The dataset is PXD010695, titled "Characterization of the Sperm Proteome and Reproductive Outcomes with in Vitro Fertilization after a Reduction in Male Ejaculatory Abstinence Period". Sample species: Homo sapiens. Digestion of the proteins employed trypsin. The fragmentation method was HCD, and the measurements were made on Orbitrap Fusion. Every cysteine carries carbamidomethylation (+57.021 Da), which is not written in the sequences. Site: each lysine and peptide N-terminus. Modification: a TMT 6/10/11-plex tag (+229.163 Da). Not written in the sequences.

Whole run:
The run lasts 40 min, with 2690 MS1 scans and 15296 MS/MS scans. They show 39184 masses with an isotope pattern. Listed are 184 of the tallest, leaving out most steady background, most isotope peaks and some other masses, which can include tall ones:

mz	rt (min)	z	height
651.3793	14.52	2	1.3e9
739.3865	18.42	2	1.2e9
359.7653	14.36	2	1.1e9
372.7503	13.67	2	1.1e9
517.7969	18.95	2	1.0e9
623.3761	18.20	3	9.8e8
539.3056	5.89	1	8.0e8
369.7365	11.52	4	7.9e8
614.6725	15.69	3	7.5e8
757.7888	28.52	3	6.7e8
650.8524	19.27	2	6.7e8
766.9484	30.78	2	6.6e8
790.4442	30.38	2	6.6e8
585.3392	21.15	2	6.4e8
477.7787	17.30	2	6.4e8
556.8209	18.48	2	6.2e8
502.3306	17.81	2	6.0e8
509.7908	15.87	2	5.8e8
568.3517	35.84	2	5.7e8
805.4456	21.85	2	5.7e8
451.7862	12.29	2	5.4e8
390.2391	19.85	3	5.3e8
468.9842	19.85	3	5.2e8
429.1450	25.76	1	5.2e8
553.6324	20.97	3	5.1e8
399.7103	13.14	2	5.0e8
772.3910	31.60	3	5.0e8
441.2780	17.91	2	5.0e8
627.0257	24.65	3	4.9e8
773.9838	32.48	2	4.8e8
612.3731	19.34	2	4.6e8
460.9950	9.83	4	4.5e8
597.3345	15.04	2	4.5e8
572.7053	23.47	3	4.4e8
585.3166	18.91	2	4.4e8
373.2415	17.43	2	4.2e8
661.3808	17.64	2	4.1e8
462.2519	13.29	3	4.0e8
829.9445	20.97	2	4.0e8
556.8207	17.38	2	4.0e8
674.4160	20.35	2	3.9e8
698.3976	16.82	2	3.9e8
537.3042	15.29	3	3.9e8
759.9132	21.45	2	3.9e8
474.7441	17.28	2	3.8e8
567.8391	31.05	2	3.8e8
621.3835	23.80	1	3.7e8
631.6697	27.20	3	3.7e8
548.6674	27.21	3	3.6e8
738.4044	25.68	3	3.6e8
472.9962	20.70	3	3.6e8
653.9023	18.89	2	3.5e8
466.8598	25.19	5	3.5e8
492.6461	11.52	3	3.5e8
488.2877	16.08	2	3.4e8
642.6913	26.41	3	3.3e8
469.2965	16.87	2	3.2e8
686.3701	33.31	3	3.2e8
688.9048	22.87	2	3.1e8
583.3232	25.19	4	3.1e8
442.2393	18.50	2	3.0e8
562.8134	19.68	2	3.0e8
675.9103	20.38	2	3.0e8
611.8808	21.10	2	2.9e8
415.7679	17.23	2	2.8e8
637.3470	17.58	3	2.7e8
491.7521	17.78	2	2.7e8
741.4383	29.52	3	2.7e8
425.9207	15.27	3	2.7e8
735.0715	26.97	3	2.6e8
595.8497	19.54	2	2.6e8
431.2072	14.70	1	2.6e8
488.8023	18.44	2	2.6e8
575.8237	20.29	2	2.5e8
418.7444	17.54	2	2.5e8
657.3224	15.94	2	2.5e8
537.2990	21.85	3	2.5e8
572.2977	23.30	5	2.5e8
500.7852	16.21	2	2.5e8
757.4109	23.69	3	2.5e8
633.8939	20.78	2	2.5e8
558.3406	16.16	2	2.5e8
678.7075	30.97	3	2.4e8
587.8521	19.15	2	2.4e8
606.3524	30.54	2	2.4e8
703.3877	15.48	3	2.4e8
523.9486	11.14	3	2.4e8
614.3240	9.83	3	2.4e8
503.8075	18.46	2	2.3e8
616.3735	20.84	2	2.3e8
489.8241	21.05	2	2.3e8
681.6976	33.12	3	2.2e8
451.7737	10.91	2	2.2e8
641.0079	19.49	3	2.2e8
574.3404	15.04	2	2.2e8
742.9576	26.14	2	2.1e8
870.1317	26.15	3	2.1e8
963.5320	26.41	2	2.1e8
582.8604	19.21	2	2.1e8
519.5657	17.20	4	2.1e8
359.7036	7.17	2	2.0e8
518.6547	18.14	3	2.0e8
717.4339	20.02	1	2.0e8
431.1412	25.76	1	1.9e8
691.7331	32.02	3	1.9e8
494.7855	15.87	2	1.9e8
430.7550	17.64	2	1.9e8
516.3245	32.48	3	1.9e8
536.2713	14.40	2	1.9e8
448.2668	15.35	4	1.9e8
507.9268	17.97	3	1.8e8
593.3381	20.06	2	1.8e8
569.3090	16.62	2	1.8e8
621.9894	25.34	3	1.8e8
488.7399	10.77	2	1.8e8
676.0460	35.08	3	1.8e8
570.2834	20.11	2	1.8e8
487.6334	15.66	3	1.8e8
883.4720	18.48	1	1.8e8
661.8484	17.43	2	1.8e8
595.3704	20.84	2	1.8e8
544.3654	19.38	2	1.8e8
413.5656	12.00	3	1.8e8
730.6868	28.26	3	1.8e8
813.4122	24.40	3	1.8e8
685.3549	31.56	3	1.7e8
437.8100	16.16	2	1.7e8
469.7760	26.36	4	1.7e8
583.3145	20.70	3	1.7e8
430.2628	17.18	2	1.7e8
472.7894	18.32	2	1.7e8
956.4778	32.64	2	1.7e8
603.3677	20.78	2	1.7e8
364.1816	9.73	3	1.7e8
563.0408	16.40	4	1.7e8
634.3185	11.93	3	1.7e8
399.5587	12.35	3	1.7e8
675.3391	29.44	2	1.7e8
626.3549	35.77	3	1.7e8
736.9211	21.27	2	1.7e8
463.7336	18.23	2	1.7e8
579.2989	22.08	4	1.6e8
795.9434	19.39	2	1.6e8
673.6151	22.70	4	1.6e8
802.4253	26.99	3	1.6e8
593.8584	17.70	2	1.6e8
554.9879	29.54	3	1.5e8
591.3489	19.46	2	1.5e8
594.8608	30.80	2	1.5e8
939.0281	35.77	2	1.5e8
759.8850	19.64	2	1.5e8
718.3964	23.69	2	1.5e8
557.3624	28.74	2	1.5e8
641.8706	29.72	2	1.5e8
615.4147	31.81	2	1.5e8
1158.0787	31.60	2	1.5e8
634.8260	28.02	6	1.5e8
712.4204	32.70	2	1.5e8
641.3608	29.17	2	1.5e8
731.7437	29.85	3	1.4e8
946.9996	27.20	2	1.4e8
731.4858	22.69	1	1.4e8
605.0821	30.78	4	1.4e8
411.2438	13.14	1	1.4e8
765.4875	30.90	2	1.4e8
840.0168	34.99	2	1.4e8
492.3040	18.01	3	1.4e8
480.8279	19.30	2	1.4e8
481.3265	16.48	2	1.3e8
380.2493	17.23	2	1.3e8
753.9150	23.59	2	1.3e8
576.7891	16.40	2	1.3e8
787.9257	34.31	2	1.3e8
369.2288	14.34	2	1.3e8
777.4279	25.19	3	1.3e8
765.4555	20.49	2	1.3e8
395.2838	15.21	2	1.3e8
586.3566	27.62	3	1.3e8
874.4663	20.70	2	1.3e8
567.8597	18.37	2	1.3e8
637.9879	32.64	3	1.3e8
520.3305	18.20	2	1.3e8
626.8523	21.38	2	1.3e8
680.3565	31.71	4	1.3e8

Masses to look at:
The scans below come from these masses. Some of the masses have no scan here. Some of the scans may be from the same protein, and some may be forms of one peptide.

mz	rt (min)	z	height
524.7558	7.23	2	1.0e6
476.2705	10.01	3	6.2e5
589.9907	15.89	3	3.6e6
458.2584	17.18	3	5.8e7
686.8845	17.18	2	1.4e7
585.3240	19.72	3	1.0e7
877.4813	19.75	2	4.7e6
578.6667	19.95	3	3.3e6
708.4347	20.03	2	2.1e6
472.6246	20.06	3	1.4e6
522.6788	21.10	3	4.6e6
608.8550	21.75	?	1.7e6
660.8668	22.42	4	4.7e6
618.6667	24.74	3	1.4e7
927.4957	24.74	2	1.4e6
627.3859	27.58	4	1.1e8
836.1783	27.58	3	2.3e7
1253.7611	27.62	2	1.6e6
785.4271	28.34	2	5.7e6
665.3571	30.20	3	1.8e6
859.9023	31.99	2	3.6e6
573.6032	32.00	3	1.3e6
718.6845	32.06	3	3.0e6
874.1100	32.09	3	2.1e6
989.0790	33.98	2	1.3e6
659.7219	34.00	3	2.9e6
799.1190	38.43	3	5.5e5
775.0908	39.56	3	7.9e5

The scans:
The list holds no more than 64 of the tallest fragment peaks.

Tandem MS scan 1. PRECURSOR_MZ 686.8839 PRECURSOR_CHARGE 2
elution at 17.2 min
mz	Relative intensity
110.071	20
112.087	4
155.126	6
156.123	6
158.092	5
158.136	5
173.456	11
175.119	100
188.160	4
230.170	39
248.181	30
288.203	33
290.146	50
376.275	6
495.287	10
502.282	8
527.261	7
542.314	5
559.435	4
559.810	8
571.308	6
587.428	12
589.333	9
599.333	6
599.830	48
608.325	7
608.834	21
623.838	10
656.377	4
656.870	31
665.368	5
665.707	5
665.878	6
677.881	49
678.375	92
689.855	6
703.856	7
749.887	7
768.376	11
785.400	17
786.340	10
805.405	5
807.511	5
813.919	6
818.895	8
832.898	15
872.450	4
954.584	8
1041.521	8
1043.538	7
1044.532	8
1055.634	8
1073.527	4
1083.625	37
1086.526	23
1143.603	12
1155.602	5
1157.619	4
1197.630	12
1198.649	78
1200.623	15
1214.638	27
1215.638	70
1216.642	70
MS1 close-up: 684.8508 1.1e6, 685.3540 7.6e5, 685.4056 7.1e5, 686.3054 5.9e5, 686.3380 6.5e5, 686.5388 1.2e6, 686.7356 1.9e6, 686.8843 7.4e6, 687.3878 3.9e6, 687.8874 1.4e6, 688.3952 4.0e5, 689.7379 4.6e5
Best candidate: KGYFEDR (0.95)
Peak assignments: 112.087 imm(R-NH3), 158.092 y1-NH3+, 175.119 y1+, 230.170 cleaved tag, 290.146 y2+, 542.314 b5++, 559.435 a1+, 587.428 b1+, 599.830 b6++, 677.881 parent-H2O++, 678.375 parent-NH3++, 786.340 y6+, 807.511 b3+, 954.584 b4+, 1055.634 a5+, 1083.625 b5+, 1198.649 b6+
Looks chimeric with: ASNPADVSDLR (2+), giving 288.203 y2+, 502.282 b3+, 589.333 y5+, 599.333 b4+, 785.400 b6+, 872.450 y8+, 1073.527 y10+, 1086.526 b9+

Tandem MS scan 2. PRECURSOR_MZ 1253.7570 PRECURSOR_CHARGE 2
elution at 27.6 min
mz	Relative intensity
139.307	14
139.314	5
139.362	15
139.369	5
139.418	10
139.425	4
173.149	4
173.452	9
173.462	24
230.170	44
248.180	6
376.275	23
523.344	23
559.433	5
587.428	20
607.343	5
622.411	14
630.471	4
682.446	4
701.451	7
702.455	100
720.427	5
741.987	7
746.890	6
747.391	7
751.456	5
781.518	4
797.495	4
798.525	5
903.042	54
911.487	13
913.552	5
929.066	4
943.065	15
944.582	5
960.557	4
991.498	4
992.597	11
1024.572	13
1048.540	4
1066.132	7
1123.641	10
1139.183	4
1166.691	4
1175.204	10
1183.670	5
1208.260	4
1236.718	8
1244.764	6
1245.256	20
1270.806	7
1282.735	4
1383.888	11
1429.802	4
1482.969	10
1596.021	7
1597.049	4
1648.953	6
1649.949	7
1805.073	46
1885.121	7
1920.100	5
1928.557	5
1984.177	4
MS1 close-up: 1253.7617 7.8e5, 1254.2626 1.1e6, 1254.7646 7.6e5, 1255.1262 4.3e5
Best candidate: KDPNKLVLCEVFK (0.90)
Peak assignments: 230.170 cleaved tag, 376.275 y1+, 523.344 y2+, 559.433 a1+, 587.428 b1+, 622.411 y3+, 682.446 internal PNKL, 702.455 b2+, 741.987 b7++, 751.456 y4+, 781.518 internal PNKLV, 797.495 y9++, 798.525 b8++, 903.042 y11++, 911.487 y5+, 913.552 b4+, 943.065 b10++, 960.557 y12++, 992.597 b11++, 1024.572 y6+, 1066.132 b12++, 1123.641 y7+, 1236.718 y8+, 1244.764 parent-H2O++, 1245.256 parent-NH3++, 1270.806 b5+, 1383.888 b6+, 1482.969 b7+, 1805.073 y11+, 1885.121 b10+, 1920.100 y12+, 1984.177 b11+

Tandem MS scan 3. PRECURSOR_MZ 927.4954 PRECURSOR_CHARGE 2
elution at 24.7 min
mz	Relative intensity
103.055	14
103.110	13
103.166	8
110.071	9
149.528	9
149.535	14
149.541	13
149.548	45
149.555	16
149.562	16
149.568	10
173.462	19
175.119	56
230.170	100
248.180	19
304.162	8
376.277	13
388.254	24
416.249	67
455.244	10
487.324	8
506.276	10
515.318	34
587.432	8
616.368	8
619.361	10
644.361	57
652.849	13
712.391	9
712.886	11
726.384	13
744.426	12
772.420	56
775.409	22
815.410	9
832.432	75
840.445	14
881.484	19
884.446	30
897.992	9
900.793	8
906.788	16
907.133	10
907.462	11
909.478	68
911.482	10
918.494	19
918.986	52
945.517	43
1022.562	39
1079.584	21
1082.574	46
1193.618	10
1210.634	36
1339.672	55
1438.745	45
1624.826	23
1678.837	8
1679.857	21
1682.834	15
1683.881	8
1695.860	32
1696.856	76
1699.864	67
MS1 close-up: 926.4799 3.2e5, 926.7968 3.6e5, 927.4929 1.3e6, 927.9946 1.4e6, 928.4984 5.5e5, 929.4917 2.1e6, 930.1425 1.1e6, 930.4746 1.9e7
Best candidate: WVEQHLGPQFVER (0.99)
Peak assignments: 110.071 imm(H), 175.119 y1+, 230.170 cleaved tag, 304.162 y2+, 388.254 a1+, 416.249 b1+, 487.324 a2+, 515.318 b2+, 616.368 a3+, 644.361 b3+, 652.849 b9++, 726.384 b10++, 744.426 a4+, 772.420 b4+, 775.409 y6+, 815.410 y7-NH3+, 832.432 y7+, 840.445 b12++, 881.484 a5+, 909.478 b5+, 918.494 parent-H2O++, 918.986 parent-NH3++, 945.517 y8+, 1022.562 b6+, 1079.584 b7+, 1082.574 y9+, 1210.634 y10+, 1339.672 y11+, 1438.745 y12+

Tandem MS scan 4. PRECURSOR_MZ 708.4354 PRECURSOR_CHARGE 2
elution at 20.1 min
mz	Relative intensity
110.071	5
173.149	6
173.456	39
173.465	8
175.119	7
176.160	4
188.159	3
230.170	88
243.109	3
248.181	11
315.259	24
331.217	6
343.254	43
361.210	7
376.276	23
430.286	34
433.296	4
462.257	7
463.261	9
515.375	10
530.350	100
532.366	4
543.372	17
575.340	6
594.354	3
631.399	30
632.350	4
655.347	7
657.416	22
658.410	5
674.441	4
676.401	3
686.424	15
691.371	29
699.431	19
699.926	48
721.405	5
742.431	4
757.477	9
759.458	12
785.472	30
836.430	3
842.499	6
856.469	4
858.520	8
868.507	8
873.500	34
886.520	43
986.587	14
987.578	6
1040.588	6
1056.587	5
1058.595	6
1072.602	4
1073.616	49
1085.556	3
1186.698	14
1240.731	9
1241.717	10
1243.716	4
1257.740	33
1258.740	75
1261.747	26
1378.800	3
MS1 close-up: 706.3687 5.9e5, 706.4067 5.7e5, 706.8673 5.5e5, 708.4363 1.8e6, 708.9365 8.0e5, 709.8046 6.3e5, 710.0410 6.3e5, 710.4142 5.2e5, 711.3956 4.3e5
Best candidate: ISINQTPGK (0.99)
Peak assignments: 230.170 cleaved tag, 243.109 internal NQ, 315.259 a1+, 343.254 b1+, 376.276 y1+, 430.286 b2+, 433.296 y2+, 515.375 a3+, 530.350 y3+, 543.372 b3+, 631.399 y4+, 657.416 b4+, 699.431 parent-H2O++, 699.926 parent-NH3++, 742.431 y5-NH3+, 757.477 a5+, 759.458 y5+, 785.472 b5+, 856.469 y6-NH3+, 858.520 a6+, 868.507 b6-H2O+, 873.500 y6+, 886.520 b6+, 986.587 y7+, 1040.588 b8+, 1056.587 y8-NH3+, 1073.616 y8+

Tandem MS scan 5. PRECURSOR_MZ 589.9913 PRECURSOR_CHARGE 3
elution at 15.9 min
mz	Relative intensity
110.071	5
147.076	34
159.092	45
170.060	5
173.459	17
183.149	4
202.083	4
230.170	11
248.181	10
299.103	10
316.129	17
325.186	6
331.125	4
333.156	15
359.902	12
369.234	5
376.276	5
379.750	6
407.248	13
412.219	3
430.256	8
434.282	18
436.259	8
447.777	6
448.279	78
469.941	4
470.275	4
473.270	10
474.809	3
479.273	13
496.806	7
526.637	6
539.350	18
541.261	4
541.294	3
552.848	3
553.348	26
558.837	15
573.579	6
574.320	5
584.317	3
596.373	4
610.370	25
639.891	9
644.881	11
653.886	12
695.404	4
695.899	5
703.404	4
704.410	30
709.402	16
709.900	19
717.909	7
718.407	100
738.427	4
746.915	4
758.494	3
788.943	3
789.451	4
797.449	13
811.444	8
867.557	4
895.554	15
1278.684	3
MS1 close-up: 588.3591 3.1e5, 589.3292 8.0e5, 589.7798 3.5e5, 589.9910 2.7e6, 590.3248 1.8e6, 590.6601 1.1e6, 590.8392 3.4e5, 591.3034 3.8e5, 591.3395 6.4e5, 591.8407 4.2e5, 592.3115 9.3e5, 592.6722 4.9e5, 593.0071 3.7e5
Best candidate: GNKHPINSEWQ (0.99)
Peak assignments: 110.071 imm(H), 147.076 y1+, 159.092 imm(W), 202.083 internal NS, 230.170 cleaved tag, 316.129 y2-NH3+, 325.186 internal PIN, 331.125 internal NSE, 333.156 y2+, 379.750 b3++, 412.219 internal PINS, 448.279 b4++, 496.806 b5++, 541.261 internal PINSE, 553.348 b6++, 584.317 parent-NH3+++, 610.370 b7++, 644.881 b8-H2O++, 653.886 b8++, 709.402 b9-H2O++, 709.900 b9-NH3++, 718.407 b9++, 758.494 b3+, 811.444 b10++, 867.557 a4+, 895.554 b4+

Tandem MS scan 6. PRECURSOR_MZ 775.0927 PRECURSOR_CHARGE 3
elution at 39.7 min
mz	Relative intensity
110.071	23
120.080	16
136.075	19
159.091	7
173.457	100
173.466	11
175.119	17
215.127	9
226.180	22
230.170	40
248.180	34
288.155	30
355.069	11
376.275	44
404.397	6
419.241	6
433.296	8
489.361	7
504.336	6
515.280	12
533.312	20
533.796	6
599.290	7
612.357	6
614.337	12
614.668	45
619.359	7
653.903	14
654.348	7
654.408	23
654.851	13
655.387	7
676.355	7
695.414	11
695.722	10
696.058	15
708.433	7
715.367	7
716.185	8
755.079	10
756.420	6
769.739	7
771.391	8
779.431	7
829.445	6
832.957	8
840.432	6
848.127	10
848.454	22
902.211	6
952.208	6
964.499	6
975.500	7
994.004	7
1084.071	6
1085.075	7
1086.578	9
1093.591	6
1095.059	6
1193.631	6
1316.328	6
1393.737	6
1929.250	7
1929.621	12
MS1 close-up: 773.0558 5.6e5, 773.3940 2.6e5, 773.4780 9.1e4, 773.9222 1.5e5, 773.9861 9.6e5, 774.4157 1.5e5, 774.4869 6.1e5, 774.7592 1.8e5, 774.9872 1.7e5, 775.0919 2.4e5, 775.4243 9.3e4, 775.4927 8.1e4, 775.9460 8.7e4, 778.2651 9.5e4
Best candidate: no reliable match

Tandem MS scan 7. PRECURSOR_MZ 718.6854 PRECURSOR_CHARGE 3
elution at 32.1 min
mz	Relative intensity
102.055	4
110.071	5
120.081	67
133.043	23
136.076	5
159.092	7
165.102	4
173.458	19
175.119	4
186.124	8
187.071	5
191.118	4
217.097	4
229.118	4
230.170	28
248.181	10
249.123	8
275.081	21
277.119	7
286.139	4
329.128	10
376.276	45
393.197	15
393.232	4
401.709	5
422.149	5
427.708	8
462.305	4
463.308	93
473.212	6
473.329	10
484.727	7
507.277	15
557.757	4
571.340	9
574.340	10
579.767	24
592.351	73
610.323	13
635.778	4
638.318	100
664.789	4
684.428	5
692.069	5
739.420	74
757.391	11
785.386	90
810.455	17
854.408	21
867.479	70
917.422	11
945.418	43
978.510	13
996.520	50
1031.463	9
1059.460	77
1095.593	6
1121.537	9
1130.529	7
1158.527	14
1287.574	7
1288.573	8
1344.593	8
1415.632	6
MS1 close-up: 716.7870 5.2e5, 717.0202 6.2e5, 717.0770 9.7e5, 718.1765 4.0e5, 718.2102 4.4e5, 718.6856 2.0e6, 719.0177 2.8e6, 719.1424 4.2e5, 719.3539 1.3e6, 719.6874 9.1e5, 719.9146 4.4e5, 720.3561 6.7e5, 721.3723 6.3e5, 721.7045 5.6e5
Best candidate: YGGMFCNVEGAFESK (0.99)
Peak assignments: 102.055 imm(E), 120.081 imm(F), 133.043 imm(C(cam)), 136.076 imm(Y), 187.071 internal EG, 229.118 internal VE, 230.170 cleaved tag, 249.123 internal FE-CO, 275.081 internal CN, 277.119 internal FE, 286.139 internal VEG, 376.276 y1+, 393.232 b1+, 422.149 internal FCN, 463.308 y2+, 507.277 b3+, 574.340 y3-H2O+, 592.351 y3+, 610.323 a4+, 638.318 b4+, 739.420 y4+, 757.391 a5+, 785.386 b5+, 810.455 y5+, 867.479 y6+, 917.422 a6+, 945.418 b6+, 978.510 y7-H2O+, 996.520 y7+, 1031.463 a7+, 1059.460 b7+, 1095.593 y8+, 1130.529 a8+, 1158.527 b8+, 1287.574 b9+, 1288.573 b9+ iso1, 1344.593 b10+, 1415.632 b11+

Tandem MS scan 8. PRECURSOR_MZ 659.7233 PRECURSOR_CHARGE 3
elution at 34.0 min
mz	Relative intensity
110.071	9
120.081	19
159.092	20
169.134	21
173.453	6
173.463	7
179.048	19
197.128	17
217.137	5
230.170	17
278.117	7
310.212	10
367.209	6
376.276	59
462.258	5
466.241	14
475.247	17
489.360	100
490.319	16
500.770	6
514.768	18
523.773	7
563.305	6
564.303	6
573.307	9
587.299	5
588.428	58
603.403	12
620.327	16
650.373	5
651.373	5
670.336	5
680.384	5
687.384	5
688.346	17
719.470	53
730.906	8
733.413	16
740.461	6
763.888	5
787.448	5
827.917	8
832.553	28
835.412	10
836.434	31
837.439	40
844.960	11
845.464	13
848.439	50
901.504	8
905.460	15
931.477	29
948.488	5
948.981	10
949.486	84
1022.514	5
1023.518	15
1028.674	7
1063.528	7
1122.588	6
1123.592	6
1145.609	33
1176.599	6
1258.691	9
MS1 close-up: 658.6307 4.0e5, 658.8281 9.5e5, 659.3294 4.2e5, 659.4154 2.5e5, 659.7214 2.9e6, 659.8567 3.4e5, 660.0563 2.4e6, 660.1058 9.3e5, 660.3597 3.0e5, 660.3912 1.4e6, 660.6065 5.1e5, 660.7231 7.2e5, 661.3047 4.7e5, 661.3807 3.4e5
Best candidate: TMTGLDTPVLMVIK (0.99)
Peak assignments: 169.134 internal PV-CO, 197.128 internal PV, 230.170 cleaved tag, 310.212 internal PVL, 376.276 y1+, 462.258 b2+, 489.360 y2+, 563.305 b3+, 588.428 y3+, 620.327 b4+, 719.470 y4+, 733.413 b5+, 832.553 y5+, 848.439 b6+, 931.477 b7-H2O+, 949.486 b7+, 1028.674 y7+, 1145.609 b9+, 1258.691 b10+

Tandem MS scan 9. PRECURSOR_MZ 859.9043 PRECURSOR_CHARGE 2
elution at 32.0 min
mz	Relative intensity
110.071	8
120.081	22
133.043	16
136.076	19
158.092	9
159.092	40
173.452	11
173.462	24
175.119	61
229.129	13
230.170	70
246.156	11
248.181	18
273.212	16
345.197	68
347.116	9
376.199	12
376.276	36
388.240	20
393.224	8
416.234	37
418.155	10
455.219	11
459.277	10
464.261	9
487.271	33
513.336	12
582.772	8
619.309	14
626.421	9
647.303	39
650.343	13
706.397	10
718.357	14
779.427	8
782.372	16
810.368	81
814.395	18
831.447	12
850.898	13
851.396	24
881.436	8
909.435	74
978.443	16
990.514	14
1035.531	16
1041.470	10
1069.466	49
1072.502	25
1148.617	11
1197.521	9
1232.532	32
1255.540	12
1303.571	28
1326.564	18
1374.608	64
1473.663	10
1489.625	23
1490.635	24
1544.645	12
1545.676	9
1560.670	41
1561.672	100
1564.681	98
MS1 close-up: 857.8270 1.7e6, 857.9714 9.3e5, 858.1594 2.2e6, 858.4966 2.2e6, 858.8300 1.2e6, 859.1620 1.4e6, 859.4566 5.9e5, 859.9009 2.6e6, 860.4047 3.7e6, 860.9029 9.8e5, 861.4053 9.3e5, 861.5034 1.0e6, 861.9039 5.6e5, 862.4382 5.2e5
Best candidate: DAACYVCWAFAR (0.99)
Peak assignments: 120.081 imm(F), 133.043 imm(C(cam)), 136.076 imm(Y), 158.092 y1-NH3+, 159.092 imm(W), 175.119 y1+, 229.129 y2-NH3+, 230.170 cleaved tag, 246.156 y2+, 345.197 b1+, 347.116 internal CW, 376.199 y3-NH3+, 388.240 a2+, 393.224 y3+, 416.234 b2+, 418.155 internal CWA, 455.219 y7++, 459.277 a3+, 464.261 y4+, 487.271 b3+, 619.309 a4+, 647.303 b4+, 650.343 y5+, 782.372 a5+, 810.368 b5+, 850.898 parent-H2O++, 851.396 parent-NH3++, 881.436 a6+, 909.435 b6+, 1041.470 a7+, 1069.466 b7+, 1072.502 y8+, 1232.532 y9+, 1255.540 b8+, 1303.571 y10+, 1374.608 y11+

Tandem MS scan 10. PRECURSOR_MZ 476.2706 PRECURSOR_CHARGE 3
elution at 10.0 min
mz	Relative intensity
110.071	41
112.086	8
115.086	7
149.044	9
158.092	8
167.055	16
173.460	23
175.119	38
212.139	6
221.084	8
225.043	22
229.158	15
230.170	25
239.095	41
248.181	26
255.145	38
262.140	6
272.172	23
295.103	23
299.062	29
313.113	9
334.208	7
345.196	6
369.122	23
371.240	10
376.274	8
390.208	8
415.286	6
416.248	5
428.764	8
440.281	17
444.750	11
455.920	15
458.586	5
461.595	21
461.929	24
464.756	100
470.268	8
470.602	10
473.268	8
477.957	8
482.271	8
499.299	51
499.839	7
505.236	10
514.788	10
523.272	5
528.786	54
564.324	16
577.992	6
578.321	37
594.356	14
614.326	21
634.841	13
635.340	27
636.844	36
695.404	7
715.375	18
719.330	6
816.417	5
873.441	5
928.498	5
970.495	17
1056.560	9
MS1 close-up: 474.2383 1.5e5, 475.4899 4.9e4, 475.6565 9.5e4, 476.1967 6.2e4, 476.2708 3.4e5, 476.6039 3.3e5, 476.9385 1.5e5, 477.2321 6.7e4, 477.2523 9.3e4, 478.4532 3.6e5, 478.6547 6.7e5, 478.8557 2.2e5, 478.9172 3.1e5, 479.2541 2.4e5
Best candidate: ARPGTTDQVPR (0.99)
Peak assignments: 112.086 imm(R-NH3), 158.092 y1-NH3+, 175.119 y1+, 229.158 b2++, 230.170 cleaved tag, 255.145 y2-NH3+, 272.172 y2+, 371.240 y3+, 440.281 b2-NH3+, 464.756 b7++, 470.268 parent-H2O+++, 470.602 parent-H2O+++ iso1, 482.271 y4-NH3+, 499.299 y4+, 528.786 b8++, 578.321 b9++, 594.356 b4-NH3+, 614.326 y5+, 695.404 b5-NH3+, 715.375 y6+, 816.417 y7+, 873.441 y8+, 928.498 b7+, 970.495 y9+, 1056.560 b8+

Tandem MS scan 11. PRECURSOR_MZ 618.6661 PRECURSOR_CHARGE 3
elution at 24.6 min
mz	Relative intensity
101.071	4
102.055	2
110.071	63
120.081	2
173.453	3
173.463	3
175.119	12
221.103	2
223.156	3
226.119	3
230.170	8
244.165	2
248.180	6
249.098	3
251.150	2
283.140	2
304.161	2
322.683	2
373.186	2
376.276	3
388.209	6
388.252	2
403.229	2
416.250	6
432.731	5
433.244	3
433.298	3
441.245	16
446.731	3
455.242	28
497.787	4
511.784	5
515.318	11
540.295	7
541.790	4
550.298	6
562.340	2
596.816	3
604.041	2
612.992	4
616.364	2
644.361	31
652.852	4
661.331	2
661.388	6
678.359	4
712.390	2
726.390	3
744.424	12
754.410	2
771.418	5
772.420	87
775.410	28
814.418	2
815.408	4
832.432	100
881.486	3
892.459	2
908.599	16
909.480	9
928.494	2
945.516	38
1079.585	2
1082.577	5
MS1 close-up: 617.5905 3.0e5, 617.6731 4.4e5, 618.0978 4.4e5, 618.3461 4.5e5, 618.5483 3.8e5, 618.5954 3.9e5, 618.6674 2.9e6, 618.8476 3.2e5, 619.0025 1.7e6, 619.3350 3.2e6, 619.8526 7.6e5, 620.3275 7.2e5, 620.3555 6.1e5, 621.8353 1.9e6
Same neutral mass as scan 3, at another charge and at about the same time. Shared peaks include scan 3's b9++, b10++, y1+, y2+, y6+, y7+, y8+ and y9+.
Best candidate: WVEQHLGPQFVER (0.99)
Peak assignments: 101.071 imm(Q), 102.055 imm(E), 110.071 imm(H), 120.081 imm(F), 175.119 y1+, 223.156 internal HL-CO, 226.119 internal PQ, 230.170 cleaved tag, 251.150 internal HL, 283.140 internal GPQ, 304.161 y2+, 373.186 internal PQF, 388.209 y6++, 388.252 a1+, 403.229 y3+, 416.250 b1+, 446.731 b5-NH3++, 455.242 b5++, 511.784 b6++, 515.318 b2+, 540.295 b7++, 541.790 y9++, 550.298 y4+, 596.816 y10-H2O++, 612.992 parent-NH3+++, 616.364 a3+, 644.361 b3+, 652.852 b9++, 661.331 y5-NH3+, 678.359 y5+, 726.390 b10++, 744.424 a4+, 754.410 b4-H2O+, 772.420 b4+, 775.410 y6+, 814.418 y7-H2O+, 815.408 y7-NH3+, 832.432 y7+, 881.486 a5+, 892.459 b5-NH3+, 909.480 b5+, 928.494 y8-NH3+, 945.516 y8+, 1079.585 b7+, 1082.577 y9+

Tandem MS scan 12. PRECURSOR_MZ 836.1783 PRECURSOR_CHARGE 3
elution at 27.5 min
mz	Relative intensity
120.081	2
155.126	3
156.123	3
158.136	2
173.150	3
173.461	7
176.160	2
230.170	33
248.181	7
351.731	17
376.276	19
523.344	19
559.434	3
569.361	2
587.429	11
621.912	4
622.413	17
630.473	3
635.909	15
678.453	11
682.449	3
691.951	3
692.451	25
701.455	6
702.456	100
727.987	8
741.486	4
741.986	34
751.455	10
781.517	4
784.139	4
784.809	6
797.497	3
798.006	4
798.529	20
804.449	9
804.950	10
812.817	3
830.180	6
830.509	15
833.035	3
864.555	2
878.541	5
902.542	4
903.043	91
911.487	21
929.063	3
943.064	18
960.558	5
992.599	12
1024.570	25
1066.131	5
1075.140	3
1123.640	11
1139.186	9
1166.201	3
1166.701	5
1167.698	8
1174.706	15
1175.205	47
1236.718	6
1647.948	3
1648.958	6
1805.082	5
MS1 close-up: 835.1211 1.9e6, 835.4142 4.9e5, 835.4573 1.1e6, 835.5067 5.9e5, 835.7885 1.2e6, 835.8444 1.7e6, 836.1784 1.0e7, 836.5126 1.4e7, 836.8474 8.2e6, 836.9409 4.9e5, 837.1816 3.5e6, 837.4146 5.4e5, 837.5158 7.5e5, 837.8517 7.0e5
Same neutral mass as scan 2, at another charge and at about the same time. The peaks in common include that scan's y5+, y6+, y7+, y8+, y9++, y11+, y11++ and y12++.
Best candidate: KDPNKLVLCEVFK (0.99)
Peak assignments: 120.081 imm(F), 230.170 cleaved tag, 351.731 b2++, 376.276 y1+, 523.344 y2+, 559.434 a1+, 569.361 internal PNK, 587.429 b1+, 622.413 y3+, 635.909 b5++, 682.449 internal PNKL, 692.451 b6++, 702.456 b2+, 741.986 b7++, 751.455 y4+, 781.517 internal PNKLV, 797.497 y9++, 798.006 y9++ iso1, 798.529 b8++, 830.180 parent-H2O+++, 830.509 parent-NH3+++, 878.541 b9++, 903.043 y11++, 911.487 y5+, 943.064 b10++, 960.558 y12++, 992.599 b11++, 1024.570 y6+, 1066.131 b12++, 1123.640 y7+, 1236.718 y8+, 1805.082 y11+

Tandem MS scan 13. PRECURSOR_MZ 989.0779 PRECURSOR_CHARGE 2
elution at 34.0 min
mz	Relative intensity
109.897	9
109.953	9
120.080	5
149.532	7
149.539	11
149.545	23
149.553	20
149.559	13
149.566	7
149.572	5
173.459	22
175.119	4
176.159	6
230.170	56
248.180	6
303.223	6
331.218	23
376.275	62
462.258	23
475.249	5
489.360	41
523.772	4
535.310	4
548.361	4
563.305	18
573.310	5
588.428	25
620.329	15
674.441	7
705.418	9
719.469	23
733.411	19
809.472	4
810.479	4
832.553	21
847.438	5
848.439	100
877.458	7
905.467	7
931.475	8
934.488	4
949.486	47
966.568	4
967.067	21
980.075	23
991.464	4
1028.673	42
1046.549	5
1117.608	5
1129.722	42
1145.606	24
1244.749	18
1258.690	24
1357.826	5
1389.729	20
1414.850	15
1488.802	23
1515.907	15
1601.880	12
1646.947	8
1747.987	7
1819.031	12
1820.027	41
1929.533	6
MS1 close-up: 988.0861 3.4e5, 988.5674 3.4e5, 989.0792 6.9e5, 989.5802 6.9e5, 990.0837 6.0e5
Same neutral mass as scan 8, at another charge and at about the same time. Recurring here: that scan's b9+, b10+, y1+, y2+, y3+, y4+, y5+ and y7+.
Best candidate: TMTGLDTPVLMVIK (0.99)
Peak assignments: 230.170 cleaved tag, 303.223 a1+, 331.218 b1+, 376.275 y1+, 462.258 b2+, 489.360 y2+, 535.310 a3+, 563.305 b3+, 588.428 y3+, 620.329 b4+, 705.418 a5+, 719.469 y4+, 733.411 b5+, 832.553 y5+, 848.439 b6+, 931.475 b7-H2O+, 949.486 b7+, 980.075 parent-H2O++, 1028.673 y7+, 1117.608 a9+, 1129.722 y8+, 1145.606 b9+, 1244.749 y9+, 1258.690 b10+, 1357.826 y10+, 1389.729 b11+, 1414.850 y11+, 1488.802 b12+, 1515.907 y12+, 1601.880 b13+, 1646.947 y13+

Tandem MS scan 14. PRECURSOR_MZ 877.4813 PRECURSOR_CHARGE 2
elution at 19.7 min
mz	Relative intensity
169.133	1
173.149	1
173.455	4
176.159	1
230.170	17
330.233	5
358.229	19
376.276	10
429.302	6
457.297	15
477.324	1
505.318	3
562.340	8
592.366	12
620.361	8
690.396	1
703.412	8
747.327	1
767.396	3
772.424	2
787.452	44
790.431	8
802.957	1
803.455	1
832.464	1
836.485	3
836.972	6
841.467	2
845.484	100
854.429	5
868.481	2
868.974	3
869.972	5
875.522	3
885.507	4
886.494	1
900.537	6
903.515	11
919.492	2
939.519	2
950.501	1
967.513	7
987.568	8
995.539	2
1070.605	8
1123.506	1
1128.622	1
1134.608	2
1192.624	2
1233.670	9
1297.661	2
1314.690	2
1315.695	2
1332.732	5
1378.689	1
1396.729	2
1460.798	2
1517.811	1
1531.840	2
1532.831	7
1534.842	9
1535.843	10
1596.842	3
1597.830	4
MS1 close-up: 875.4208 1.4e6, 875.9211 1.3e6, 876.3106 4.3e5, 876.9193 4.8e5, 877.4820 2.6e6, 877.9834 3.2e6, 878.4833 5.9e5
Best candidate: QVYM[+15.9949]SLPQGEK (0.99)
Peak assignments: 230.170 cleaved tag, 330.233 a1+, 358.229 b1+, 376.276 y1+, 429.302 a2+, 457.297 b2+, 505.318 y2+, 562.340 y3+, 592.366 a3+, 620.361 b3+, 690.396 y4+, 767.396 b4+, 787.452 y5+, 790.431 b5-CH4SO+, 845.484 parent-CH4SO++, 854.429 b5+, 868.481 parent-H2O++, 868.974 parent-NH3++, 900.537 y6+, 903.515 b6-CH4SO+, 939.519 a6+, 967.513 b6+, 987.568 y7+, 1070.605 y8-CH4SO+, 1128.622 b8-CH4SO+, 1134.608 y8+, 1192.624 b8+, 1233.670 y9-CH4SO+, 1297.661 y9+, 1314.690 b10-CH4SO+, 1315.695 b10-CH4SO+ iso1, 1332.732 y10-CH4SO+, 1378.689 b10+, 1396.729 y10+

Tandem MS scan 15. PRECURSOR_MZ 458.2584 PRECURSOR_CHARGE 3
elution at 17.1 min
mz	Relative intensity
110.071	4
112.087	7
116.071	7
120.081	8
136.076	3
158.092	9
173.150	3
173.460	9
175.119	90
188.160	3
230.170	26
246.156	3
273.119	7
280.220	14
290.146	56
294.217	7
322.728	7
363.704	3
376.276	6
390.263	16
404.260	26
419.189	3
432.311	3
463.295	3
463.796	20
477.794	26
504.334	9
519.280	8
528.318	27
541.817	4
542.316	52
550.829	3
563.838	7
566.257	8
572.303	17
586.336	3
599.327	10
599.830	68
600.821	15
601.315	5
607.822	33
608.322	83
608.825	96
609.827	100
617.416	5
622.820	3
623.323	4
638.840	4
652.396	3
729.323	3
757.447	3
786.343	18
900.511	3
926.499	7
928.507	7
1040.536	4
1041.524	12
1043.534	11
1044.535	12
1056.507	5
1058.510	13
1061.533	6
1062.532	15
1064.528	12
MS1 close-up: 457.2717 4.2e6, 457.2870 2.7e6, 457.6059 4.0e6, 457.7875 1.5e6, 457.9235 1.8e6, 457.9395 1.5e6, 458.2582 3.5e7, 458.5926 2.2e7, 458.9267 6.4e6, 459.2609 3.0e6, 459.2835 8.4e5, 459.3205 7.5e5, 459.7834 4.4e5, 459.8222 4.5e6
Same neutral mass as scan 1, in a different charge state and at about the same time. Shared peaks include scan 1's b5++, b6++, y1+, y2+ and y6+.
Best candidate: KGYFEDR (0.99)
Peak assignments: 112.087 imm(R-NH3), 120.081 imm(F), 136.076 imm(Y), 158.092 y1-NH3+, 175.119 y1+, 230.170 cleaved tag, 273.119 y2-NH3+, 290.146 y2+, 294.217 b1++, 322.728 b2++, 404.260 b3++, 419.189 y3+, 477.794 b4++, 542.316 b5++, 566.257 y4+, 599.830 b6++, 729.323 y5+, 786.343 y6+

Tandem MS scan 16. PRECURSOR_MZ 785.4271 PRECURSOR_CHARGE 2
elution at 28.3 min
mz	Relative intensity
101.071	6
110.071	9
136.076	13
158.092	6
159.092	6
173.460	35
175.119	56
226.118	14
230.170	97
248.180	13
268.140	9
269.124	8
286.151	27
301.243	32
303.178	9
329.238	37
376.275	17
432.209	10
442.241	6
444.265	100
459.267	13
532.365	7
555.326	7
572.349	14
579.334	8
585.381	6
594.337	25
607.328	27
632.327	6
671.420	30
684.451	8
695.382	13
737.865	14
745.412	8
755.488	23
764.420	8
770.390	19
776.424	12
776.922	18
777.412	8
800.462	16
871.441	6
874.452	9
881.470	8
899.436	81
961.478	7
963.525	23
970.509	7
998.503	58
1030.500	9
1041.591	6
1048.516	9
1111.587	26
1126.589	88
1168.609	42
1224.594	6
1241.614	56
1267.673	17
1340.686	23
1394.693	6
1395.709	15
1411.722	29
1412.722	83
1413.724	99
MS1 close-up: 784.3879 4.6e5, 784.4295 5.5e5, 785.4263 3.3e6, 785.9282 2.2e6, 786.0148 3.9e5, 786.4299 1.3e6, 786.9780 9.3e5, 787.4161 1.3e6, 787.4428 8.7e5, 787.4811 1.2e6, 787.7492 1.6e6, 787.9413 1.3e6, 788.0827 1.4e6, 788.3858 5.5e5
Best candidate: VDYYEVLGVQR (0.99)
Peak assignments: 101.071 imm(Q), 136.076 imm(Y), 158.092 y1-NH3+, 175.119 y1+, 230.170 cleaved tag, 286.151 y2-NH3+, 301.243 a1+, 303.178 y2+, 329.238 b1+, 442.241 y4-NH3+, 444.265 b2+, 459.267 y4+, 555.326 y5-NH3+, 572.349 y5+, 579.334 a3+, 607.328 b3+, 671.420 y6+, 770.390 b4+, 776.424 parent-H2O++, 776.922 parent-H2O++ iso1, 800.462 y7+, 871.441 a5+, 899.436 b5+, 963.525 y8+, 970.509 a6+, 998.503 b6+, 1111.587 b7+, 1126.589 y9+, 1168.609 b8+, 1224.594 y10-NH3+, 1241.614 y10+, 1267.673 b9+

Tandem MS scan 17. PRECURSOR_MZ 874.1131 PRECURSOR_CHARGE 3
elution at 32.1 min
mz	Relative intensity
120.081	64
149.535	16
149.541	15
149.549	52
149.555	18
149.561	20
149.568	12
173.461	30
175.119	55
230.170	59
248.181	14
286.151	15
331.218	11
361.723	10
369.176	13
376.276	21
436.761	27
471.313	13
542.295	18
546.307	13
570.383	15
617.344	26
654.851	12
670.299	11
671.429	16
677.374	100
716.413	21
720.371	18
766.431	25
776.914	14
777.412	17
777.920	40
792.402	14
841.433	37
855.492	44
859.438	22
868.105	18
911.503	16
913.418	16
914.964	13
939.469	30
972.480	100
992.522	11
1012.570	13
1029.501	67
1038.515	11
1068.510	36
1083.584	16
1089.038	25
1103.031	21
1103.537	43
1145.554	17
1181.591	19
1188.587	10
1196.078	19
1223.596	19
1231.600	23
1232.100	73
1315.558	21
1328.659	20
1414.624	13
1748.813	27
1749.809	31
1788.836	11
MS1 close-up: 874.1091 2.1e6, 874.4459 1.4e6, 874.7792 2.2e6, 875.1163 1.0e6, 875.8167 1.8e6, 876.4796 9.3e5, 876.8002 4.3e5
Best candidate: TNTAVRPYCFIEFDNFIQR (0.99)
Peak assignments: 120.081 imm(F), 175.119 y1+, 230.170 cleaved tag, 286.151 y2-NH3+, 331.218 b1+, 436.761 b6++, 546.307 b3+, 617.344 b4+, 677.374 y5+, 716.413 b5+, 720.371 b10++, 776.914 b11++, 777.412 b11++ iso1, 792.402 y6+, 841.433 b12++, 855.492 b6-NH3+, 868.105 parent-H2O+++, 914.964 b13++, 939.469 y7+, 972.480 b14++, 1029.501 b15++, 1068.510 y8+, 1103.031 b16++, 1103.537 b16++ iso1, 1145.554 y18++, 1181.591 y9+, 1223.596 b18++, 1328.659 y10+, 1748.813 y13+, 1749.809 y13+ iso1

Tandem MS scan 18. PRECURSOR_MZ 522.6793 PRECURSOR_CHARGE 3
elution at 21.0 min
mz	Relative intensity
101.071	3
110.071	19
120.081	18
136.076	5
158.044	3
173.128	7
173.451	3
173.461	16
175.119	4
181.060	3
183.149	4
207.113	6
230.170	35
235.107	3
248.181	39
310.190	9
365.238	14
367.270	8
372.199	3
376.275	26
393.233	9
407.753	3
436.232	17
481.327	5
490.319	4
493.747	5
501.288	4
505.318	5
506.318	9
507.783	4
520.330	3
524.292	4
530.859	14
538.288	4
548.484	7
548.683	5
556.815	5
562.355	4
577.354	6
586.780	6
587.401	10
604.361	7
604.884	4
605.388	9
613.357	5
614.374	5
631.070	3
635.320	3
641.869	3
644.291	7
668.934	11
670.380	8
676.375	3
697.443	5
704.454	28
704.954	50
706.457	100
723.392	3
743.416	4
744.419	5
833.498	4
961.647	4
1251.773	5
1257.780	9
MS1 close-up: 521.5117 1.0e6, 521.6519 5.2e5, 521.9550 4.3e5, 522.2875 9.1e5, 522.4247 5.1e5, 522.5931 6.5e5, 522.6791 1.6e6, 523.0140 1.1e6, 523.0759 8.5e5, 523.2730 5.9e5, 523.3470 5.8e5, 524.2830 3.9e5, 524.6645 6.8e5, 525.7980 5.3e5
Best candidate: YIVVEKK (0.99)
Peak assignments: 136.076 imm(Y), 230.170 cleaved tag, 365.238 a1+, 367.270 y2++, 376.275 y1+, 393.233 b1+, 481.327 y4++, 506.318 b2+, 530.859 y5++, 587.401 y6++, 605.388 b3+, 704.454 b4+, 833.498 b5+, 961.647 y4+
Looks chimeric with: EAALEPSMEK (3+), giving 501.288 b3+, 505.318 y2+, 614.374 b4+, 723.392 y4+, 743.416 b5+

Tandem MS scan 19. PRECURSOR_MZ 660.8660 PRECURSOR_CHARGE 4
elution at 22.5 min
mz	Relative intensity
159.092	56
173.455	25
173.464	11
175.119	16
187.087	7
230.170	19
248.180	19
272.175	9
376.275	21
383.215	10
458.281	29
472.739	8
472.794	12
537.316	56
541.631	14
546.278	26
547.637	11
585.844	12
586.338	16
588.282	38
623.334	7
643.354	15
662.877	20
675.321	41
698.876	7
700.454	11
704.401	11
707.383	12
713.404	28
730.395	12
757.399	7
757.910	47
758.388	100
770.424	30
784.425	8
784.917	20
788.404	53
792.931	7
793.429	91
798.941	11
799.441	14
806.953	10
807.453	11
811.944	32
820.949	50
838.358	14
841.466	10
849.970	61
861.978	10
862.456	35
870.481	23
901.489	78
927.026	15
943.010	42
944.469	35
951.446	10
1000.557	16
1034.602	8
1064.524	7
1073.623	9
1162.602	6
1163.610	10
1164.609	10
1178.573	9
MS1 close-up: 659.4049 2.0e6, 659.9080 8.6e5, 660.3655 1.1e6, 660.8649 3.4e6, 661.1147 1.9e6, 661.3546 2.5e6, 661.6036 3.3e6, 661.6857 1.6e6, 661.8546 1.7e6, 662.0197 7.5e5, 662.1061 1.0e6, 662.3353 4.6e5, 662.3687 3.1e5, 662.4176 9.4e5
Best candidate: EEVKEPPGTNTVILEYAHR (0.99)
Peak assignments: 175.119 y1+, 230.170 cleaved tag, 383.215 y3+, 472.794 b4++, 537.316 b5++, 546.278 y4+, 585.844 b6++, 662.877 b8++, 675.321 y5+, 704.401 b9-H2O++, 713.404 b9++, 770.424 b10++, 788.404 y6+, 811.944 b11-H2O++, 820.949 b11++, 870.481 b12++, 901.489 y7+, 927.026 b13++, 1000.557 y8+, 1073.623 b5+

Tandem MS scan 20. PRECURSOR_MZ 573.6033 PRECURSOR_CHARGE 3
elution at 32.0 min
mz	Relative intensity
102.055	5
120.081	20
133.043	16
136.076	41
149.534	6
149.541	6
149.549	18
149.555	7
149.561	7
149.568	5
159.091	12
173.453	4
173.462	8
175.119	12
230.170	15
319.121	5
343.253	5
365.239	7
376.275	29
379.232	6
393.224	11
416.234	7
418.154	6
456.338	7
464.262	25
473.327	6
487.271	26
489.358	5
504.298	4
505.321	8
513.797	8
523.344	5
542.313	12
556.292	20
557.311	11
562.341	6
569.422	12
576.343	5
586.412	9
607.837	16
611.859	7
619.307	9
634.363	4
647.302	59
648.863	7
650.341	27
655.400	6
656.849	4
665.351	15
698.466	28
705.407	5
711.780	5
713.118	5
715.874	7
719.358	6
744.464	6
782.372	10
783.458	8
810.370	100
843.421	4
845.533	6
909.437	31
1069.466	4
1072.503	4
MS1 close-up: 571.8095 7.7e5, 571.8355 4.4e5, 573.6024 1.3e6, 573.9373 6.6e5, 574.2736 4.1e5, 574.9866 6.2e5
The same neutral mass as scan 9, in a different charge state and at about the same time. Shared peaks include that scan's b5+, b6+, b7+, y1+, y3+, y4+, y5+ and y8+.
Best candidate: DAACYVCWAFAR (0.99)
Peak assignments: 120.081 imm(F), 133.043 imm(C(cam)), 136.076 imm(Y), 159.091 imm(W), 175.119 y1+, 230.170 cleaved tag, 393.224 y3+, 416.234 b2+, 418.154 internal CWA, 464.262 y4+, 487.271 b3+, 619.307 a4+, 647.302 b4+, 650.341 y5+, 782.372 a5+, 810.370 b5+, 909.437 b6+, 1069.466 b7+, 1072.503 y8+

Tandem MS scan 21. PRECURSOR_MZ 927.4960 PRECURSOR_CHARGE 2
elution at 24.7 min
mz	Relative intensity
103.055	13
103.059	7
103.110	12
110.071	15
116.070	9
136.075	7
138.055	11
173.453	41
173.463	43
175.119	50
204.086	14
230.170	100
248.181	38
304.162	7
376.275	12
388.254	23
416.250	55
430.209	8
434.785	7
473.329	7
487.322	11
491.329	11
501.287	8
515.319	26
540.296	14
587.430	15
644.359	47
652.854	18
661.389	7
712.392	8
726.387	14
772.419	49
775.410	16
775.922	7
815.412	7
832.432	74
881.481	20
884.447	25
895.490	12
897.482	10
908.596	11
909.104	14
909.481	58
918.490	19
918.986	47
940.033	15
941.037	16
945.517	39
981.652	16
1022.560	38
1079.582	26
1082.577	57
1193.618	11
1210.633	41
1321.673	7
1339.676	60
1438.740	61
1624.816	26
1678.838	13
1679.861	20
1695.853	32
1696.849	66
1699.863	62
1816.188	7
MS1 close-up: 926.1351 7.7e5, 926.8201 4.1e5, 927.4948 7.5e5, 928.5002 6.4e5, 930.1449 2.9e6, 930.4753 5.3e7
The same neutral mass as scan 11, in a different charge state and at about the same time. Recurring here: that scan's b9++, b10++, y1+, y2+, y6+, y7+, y8+ and y9+.
Best candidate: WVEQHLGPQFVER (0.99)
Peak assignments: 110.071 imm(H), 175.119 y1+, 230.170 cleaved tag, 304.162 y2+, 388.254 a1+, 416.250 b1+, 430.209 internal GPQF, 487.322 a2+, 515.319 b2+, 540.296 b7++, 644.359 b3+, 652.854 b9++, 726.387 b10++, 772.419 b4+, 775.410 y6+, 775.922 b11++, 815.412 y7-NH3+, 832.432 y7+, 881.481 a5+, 909.481 b5+, 918.490 parent-H2O++, 918.986 parent-NH3++, 945.517 y8+, 1022.560 b6+, 1079.582 b7+, 1082.577 y9+, 1193.618 y10-NH3+, 1210.633 y10+, 1321.673 y11-H2O+, 1339.676 y11+, 1438.740 y12+, 1679.861 b12+

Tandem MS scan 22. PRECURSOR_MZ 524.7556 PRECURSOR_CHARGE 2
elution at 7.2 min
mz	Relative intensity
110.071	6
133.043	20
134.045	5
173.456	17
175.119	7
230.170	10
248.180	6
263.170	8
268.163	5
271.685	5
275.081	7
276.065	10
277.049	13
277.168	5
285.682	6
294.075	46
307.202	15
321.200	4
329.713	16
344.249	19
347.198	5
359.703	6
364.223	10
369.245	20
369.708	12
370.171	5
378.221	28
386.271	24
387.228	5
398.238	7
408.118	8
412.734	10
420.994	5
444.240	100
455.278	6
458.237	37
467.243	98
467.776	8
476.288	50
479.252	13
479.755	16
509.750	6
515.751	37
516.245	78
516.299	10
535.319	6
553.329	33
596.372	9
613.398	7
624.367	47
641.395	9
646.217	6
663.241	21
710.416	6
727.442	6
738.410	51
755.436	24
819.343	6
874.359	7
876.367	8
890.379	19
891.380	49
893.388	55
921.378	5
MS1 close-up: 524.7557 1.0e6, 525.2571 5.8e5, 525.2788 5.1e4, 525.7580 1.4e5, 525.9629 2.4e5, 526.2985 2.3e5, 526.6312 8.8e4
Best candidate: RPSANCD (0.80) / something else (0.20)
Peak assignments: 133.043 imm(C(cam)), 134.045 y1+, 230.170 cleaved tag, 276.065 y2-H2O+, 294.075 y2+, 321.200 b4++, 369.708 b5-NH3++, 370.171 internal PSAN, 378.221 b5++, 386.271 b1+, 408.118 y3+, 458.237 b6++, 515.751 parent-H2O++, 516.245 parent-NH3++, 553.329 b3-NH3+, 613.398 a4+, 624.367 b4-NH3+, 641.395 b4+, 646.217 y6-NH3+, 663.241 y6+, 727.442 a5+, 738.410 b5-NH3+, 755.436 b5+

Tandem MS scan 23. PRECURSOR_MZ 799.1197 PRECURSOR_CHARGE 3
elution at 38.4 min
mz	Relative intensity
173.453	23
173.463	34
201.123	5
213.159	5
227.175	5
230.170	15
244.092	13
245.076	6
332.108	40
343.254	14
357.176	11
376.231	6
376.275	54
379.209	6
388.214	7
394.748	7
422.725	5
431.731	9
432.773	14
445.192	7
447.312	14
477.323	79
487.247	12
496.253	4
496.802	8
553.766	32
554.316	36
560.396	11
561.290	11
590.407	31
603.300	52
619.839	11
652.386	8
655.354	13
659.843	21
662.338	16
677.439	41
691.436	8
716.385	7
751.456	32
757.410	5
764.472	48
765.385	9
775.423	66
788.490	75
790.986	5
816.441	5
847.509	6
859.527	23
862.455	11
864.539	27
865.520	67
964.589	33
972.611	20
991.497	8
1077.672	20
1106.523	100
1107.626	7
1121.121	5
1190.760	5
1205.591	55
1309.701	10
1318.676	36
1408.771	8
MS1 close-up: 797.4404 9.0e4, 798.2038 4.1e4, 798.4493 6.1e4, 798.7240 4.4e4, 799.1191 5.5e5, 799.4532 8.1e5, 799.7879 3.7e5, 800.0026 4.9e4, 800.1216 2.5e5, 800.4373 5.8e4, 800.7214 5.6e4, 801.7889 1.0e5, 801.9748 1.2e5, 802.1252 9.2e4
Best candidate: EMATISEDVIIVTSSLTK (0.99)
Peak assignments: 201.123 internal IS, 213.159 internal VI, 227.175 internal II, 230.170 cleaved tag, 245.076 internal ED, 332.108 internal SED, 376.275 y1+, 445.192 internal ISED, 477.323 y2+, 561.290 b3+, 590.407 y3+, 662.338 b4+, 677.439 y4+, 757.410 b5-H2O+, 764.472 y5+, 775.423 b5+, 847.509 y6-H2O+, 862.455 b6+, 865.520 y6+, 964.589 y7+, 991.497 b7+, 1077.672 y8+, 1106.523 b8+, 1190.760 y9+, 1205.591 b9+, 1318.676 b10+

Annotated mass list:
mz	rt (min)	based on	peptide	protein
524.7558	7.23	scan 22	RPSANCD (uncertain)	GLUL, if the peptide is right
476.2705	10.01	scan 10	ARPGTTDQVPR	DPYSL3
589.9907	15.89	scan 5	GNKHPINSEWQ	MSMB
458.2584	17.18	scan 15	KGYFEDR	GLUL
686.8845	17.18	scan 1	KGYFEDR	GLUL
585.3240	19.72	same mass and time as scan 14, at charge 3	QVYM[+15.9949]SLPQGEK	GLUL
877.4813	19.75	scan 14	QVYM[+15.9949]SLPQGEK	GLUL
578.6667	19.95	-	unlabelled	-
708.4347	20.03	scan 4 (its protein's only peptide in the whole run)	ISINQTPGK	LMO7 (rests on one peptide)
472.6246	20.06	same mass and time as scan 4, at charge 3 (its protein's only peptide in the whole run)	ISINQTPGK	LMO7 (rests on one peptide)
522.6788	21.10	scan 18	YIVVEKK	MSMB
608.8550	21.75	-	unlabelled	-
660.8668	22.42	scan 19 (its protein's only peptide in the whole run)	EEVKEPPGTNTVILEYAHR	C2orf88 (rests on one peptide)
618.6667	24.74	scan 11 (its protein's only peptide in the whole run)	WVEQHLGPQFVER	NT5C (rests on one peptide)
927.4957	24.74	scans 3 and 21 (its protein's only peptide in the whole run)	WVEQHLGPQFVER	NT5C (rests on one peptide)
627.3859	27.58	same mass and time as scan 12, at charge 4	KDPNKLVLCEVFK	GLUL
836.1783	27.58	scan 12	KDPNKLVLCEVFK	GLUL
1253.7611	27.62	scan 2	KDPNKLVLCEVFK	GLUL
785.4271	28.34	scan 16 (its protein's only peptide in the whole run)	VDYYEVLGVQR	DNAJB6 (rests on one peptide)
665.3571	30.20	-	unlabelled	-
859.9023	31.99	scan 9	DAACYVCWAFAR	TBCD
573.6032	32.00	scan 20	DAACYVCWAFAR	TBCD
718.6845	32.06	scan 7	YGGMFCNVEGAFESK	DPYSL3
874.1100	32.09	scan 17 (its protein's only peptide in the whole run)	TNTAVRPYCFIEFDNFIQR	SEC22A (rests on one peptide)
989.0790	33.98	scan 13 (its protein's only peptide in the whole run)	TMTGLDTPVLMVIK	OXR1 (rests on one peptide)
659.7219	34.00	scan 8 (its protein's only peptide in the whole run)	TMTGLDTPVLMVIK	OXR1 (rests on one peptide)
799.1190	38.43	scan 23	EMATISEDVIIVTSSLTK	COPG2
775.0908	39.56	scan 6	unlabelled	-

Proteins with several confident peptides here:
- Scans 1, 2, 12, 14 and 15: 3 peptides of Glutamine synthetase (GLUL, P15104). These scans cover residues 15-25, 91-103 and 334-340 of its 373 residues. Scan 22 may belong here too.
- Scans 5 and 18: 2 peptides of Beta-microseminoprotein (MSMB, P08118). These scans cover residues 43-53 and 95-101 of its 114 residues.
- Scans 7 and 10: 2 peptides of Isoform LCRMP-4 of Dihydropyrimidinase-related protein 3 (DPYSL3, Q14195-2). These scans cover residues 21-31 and 34-48 of its 684 residues.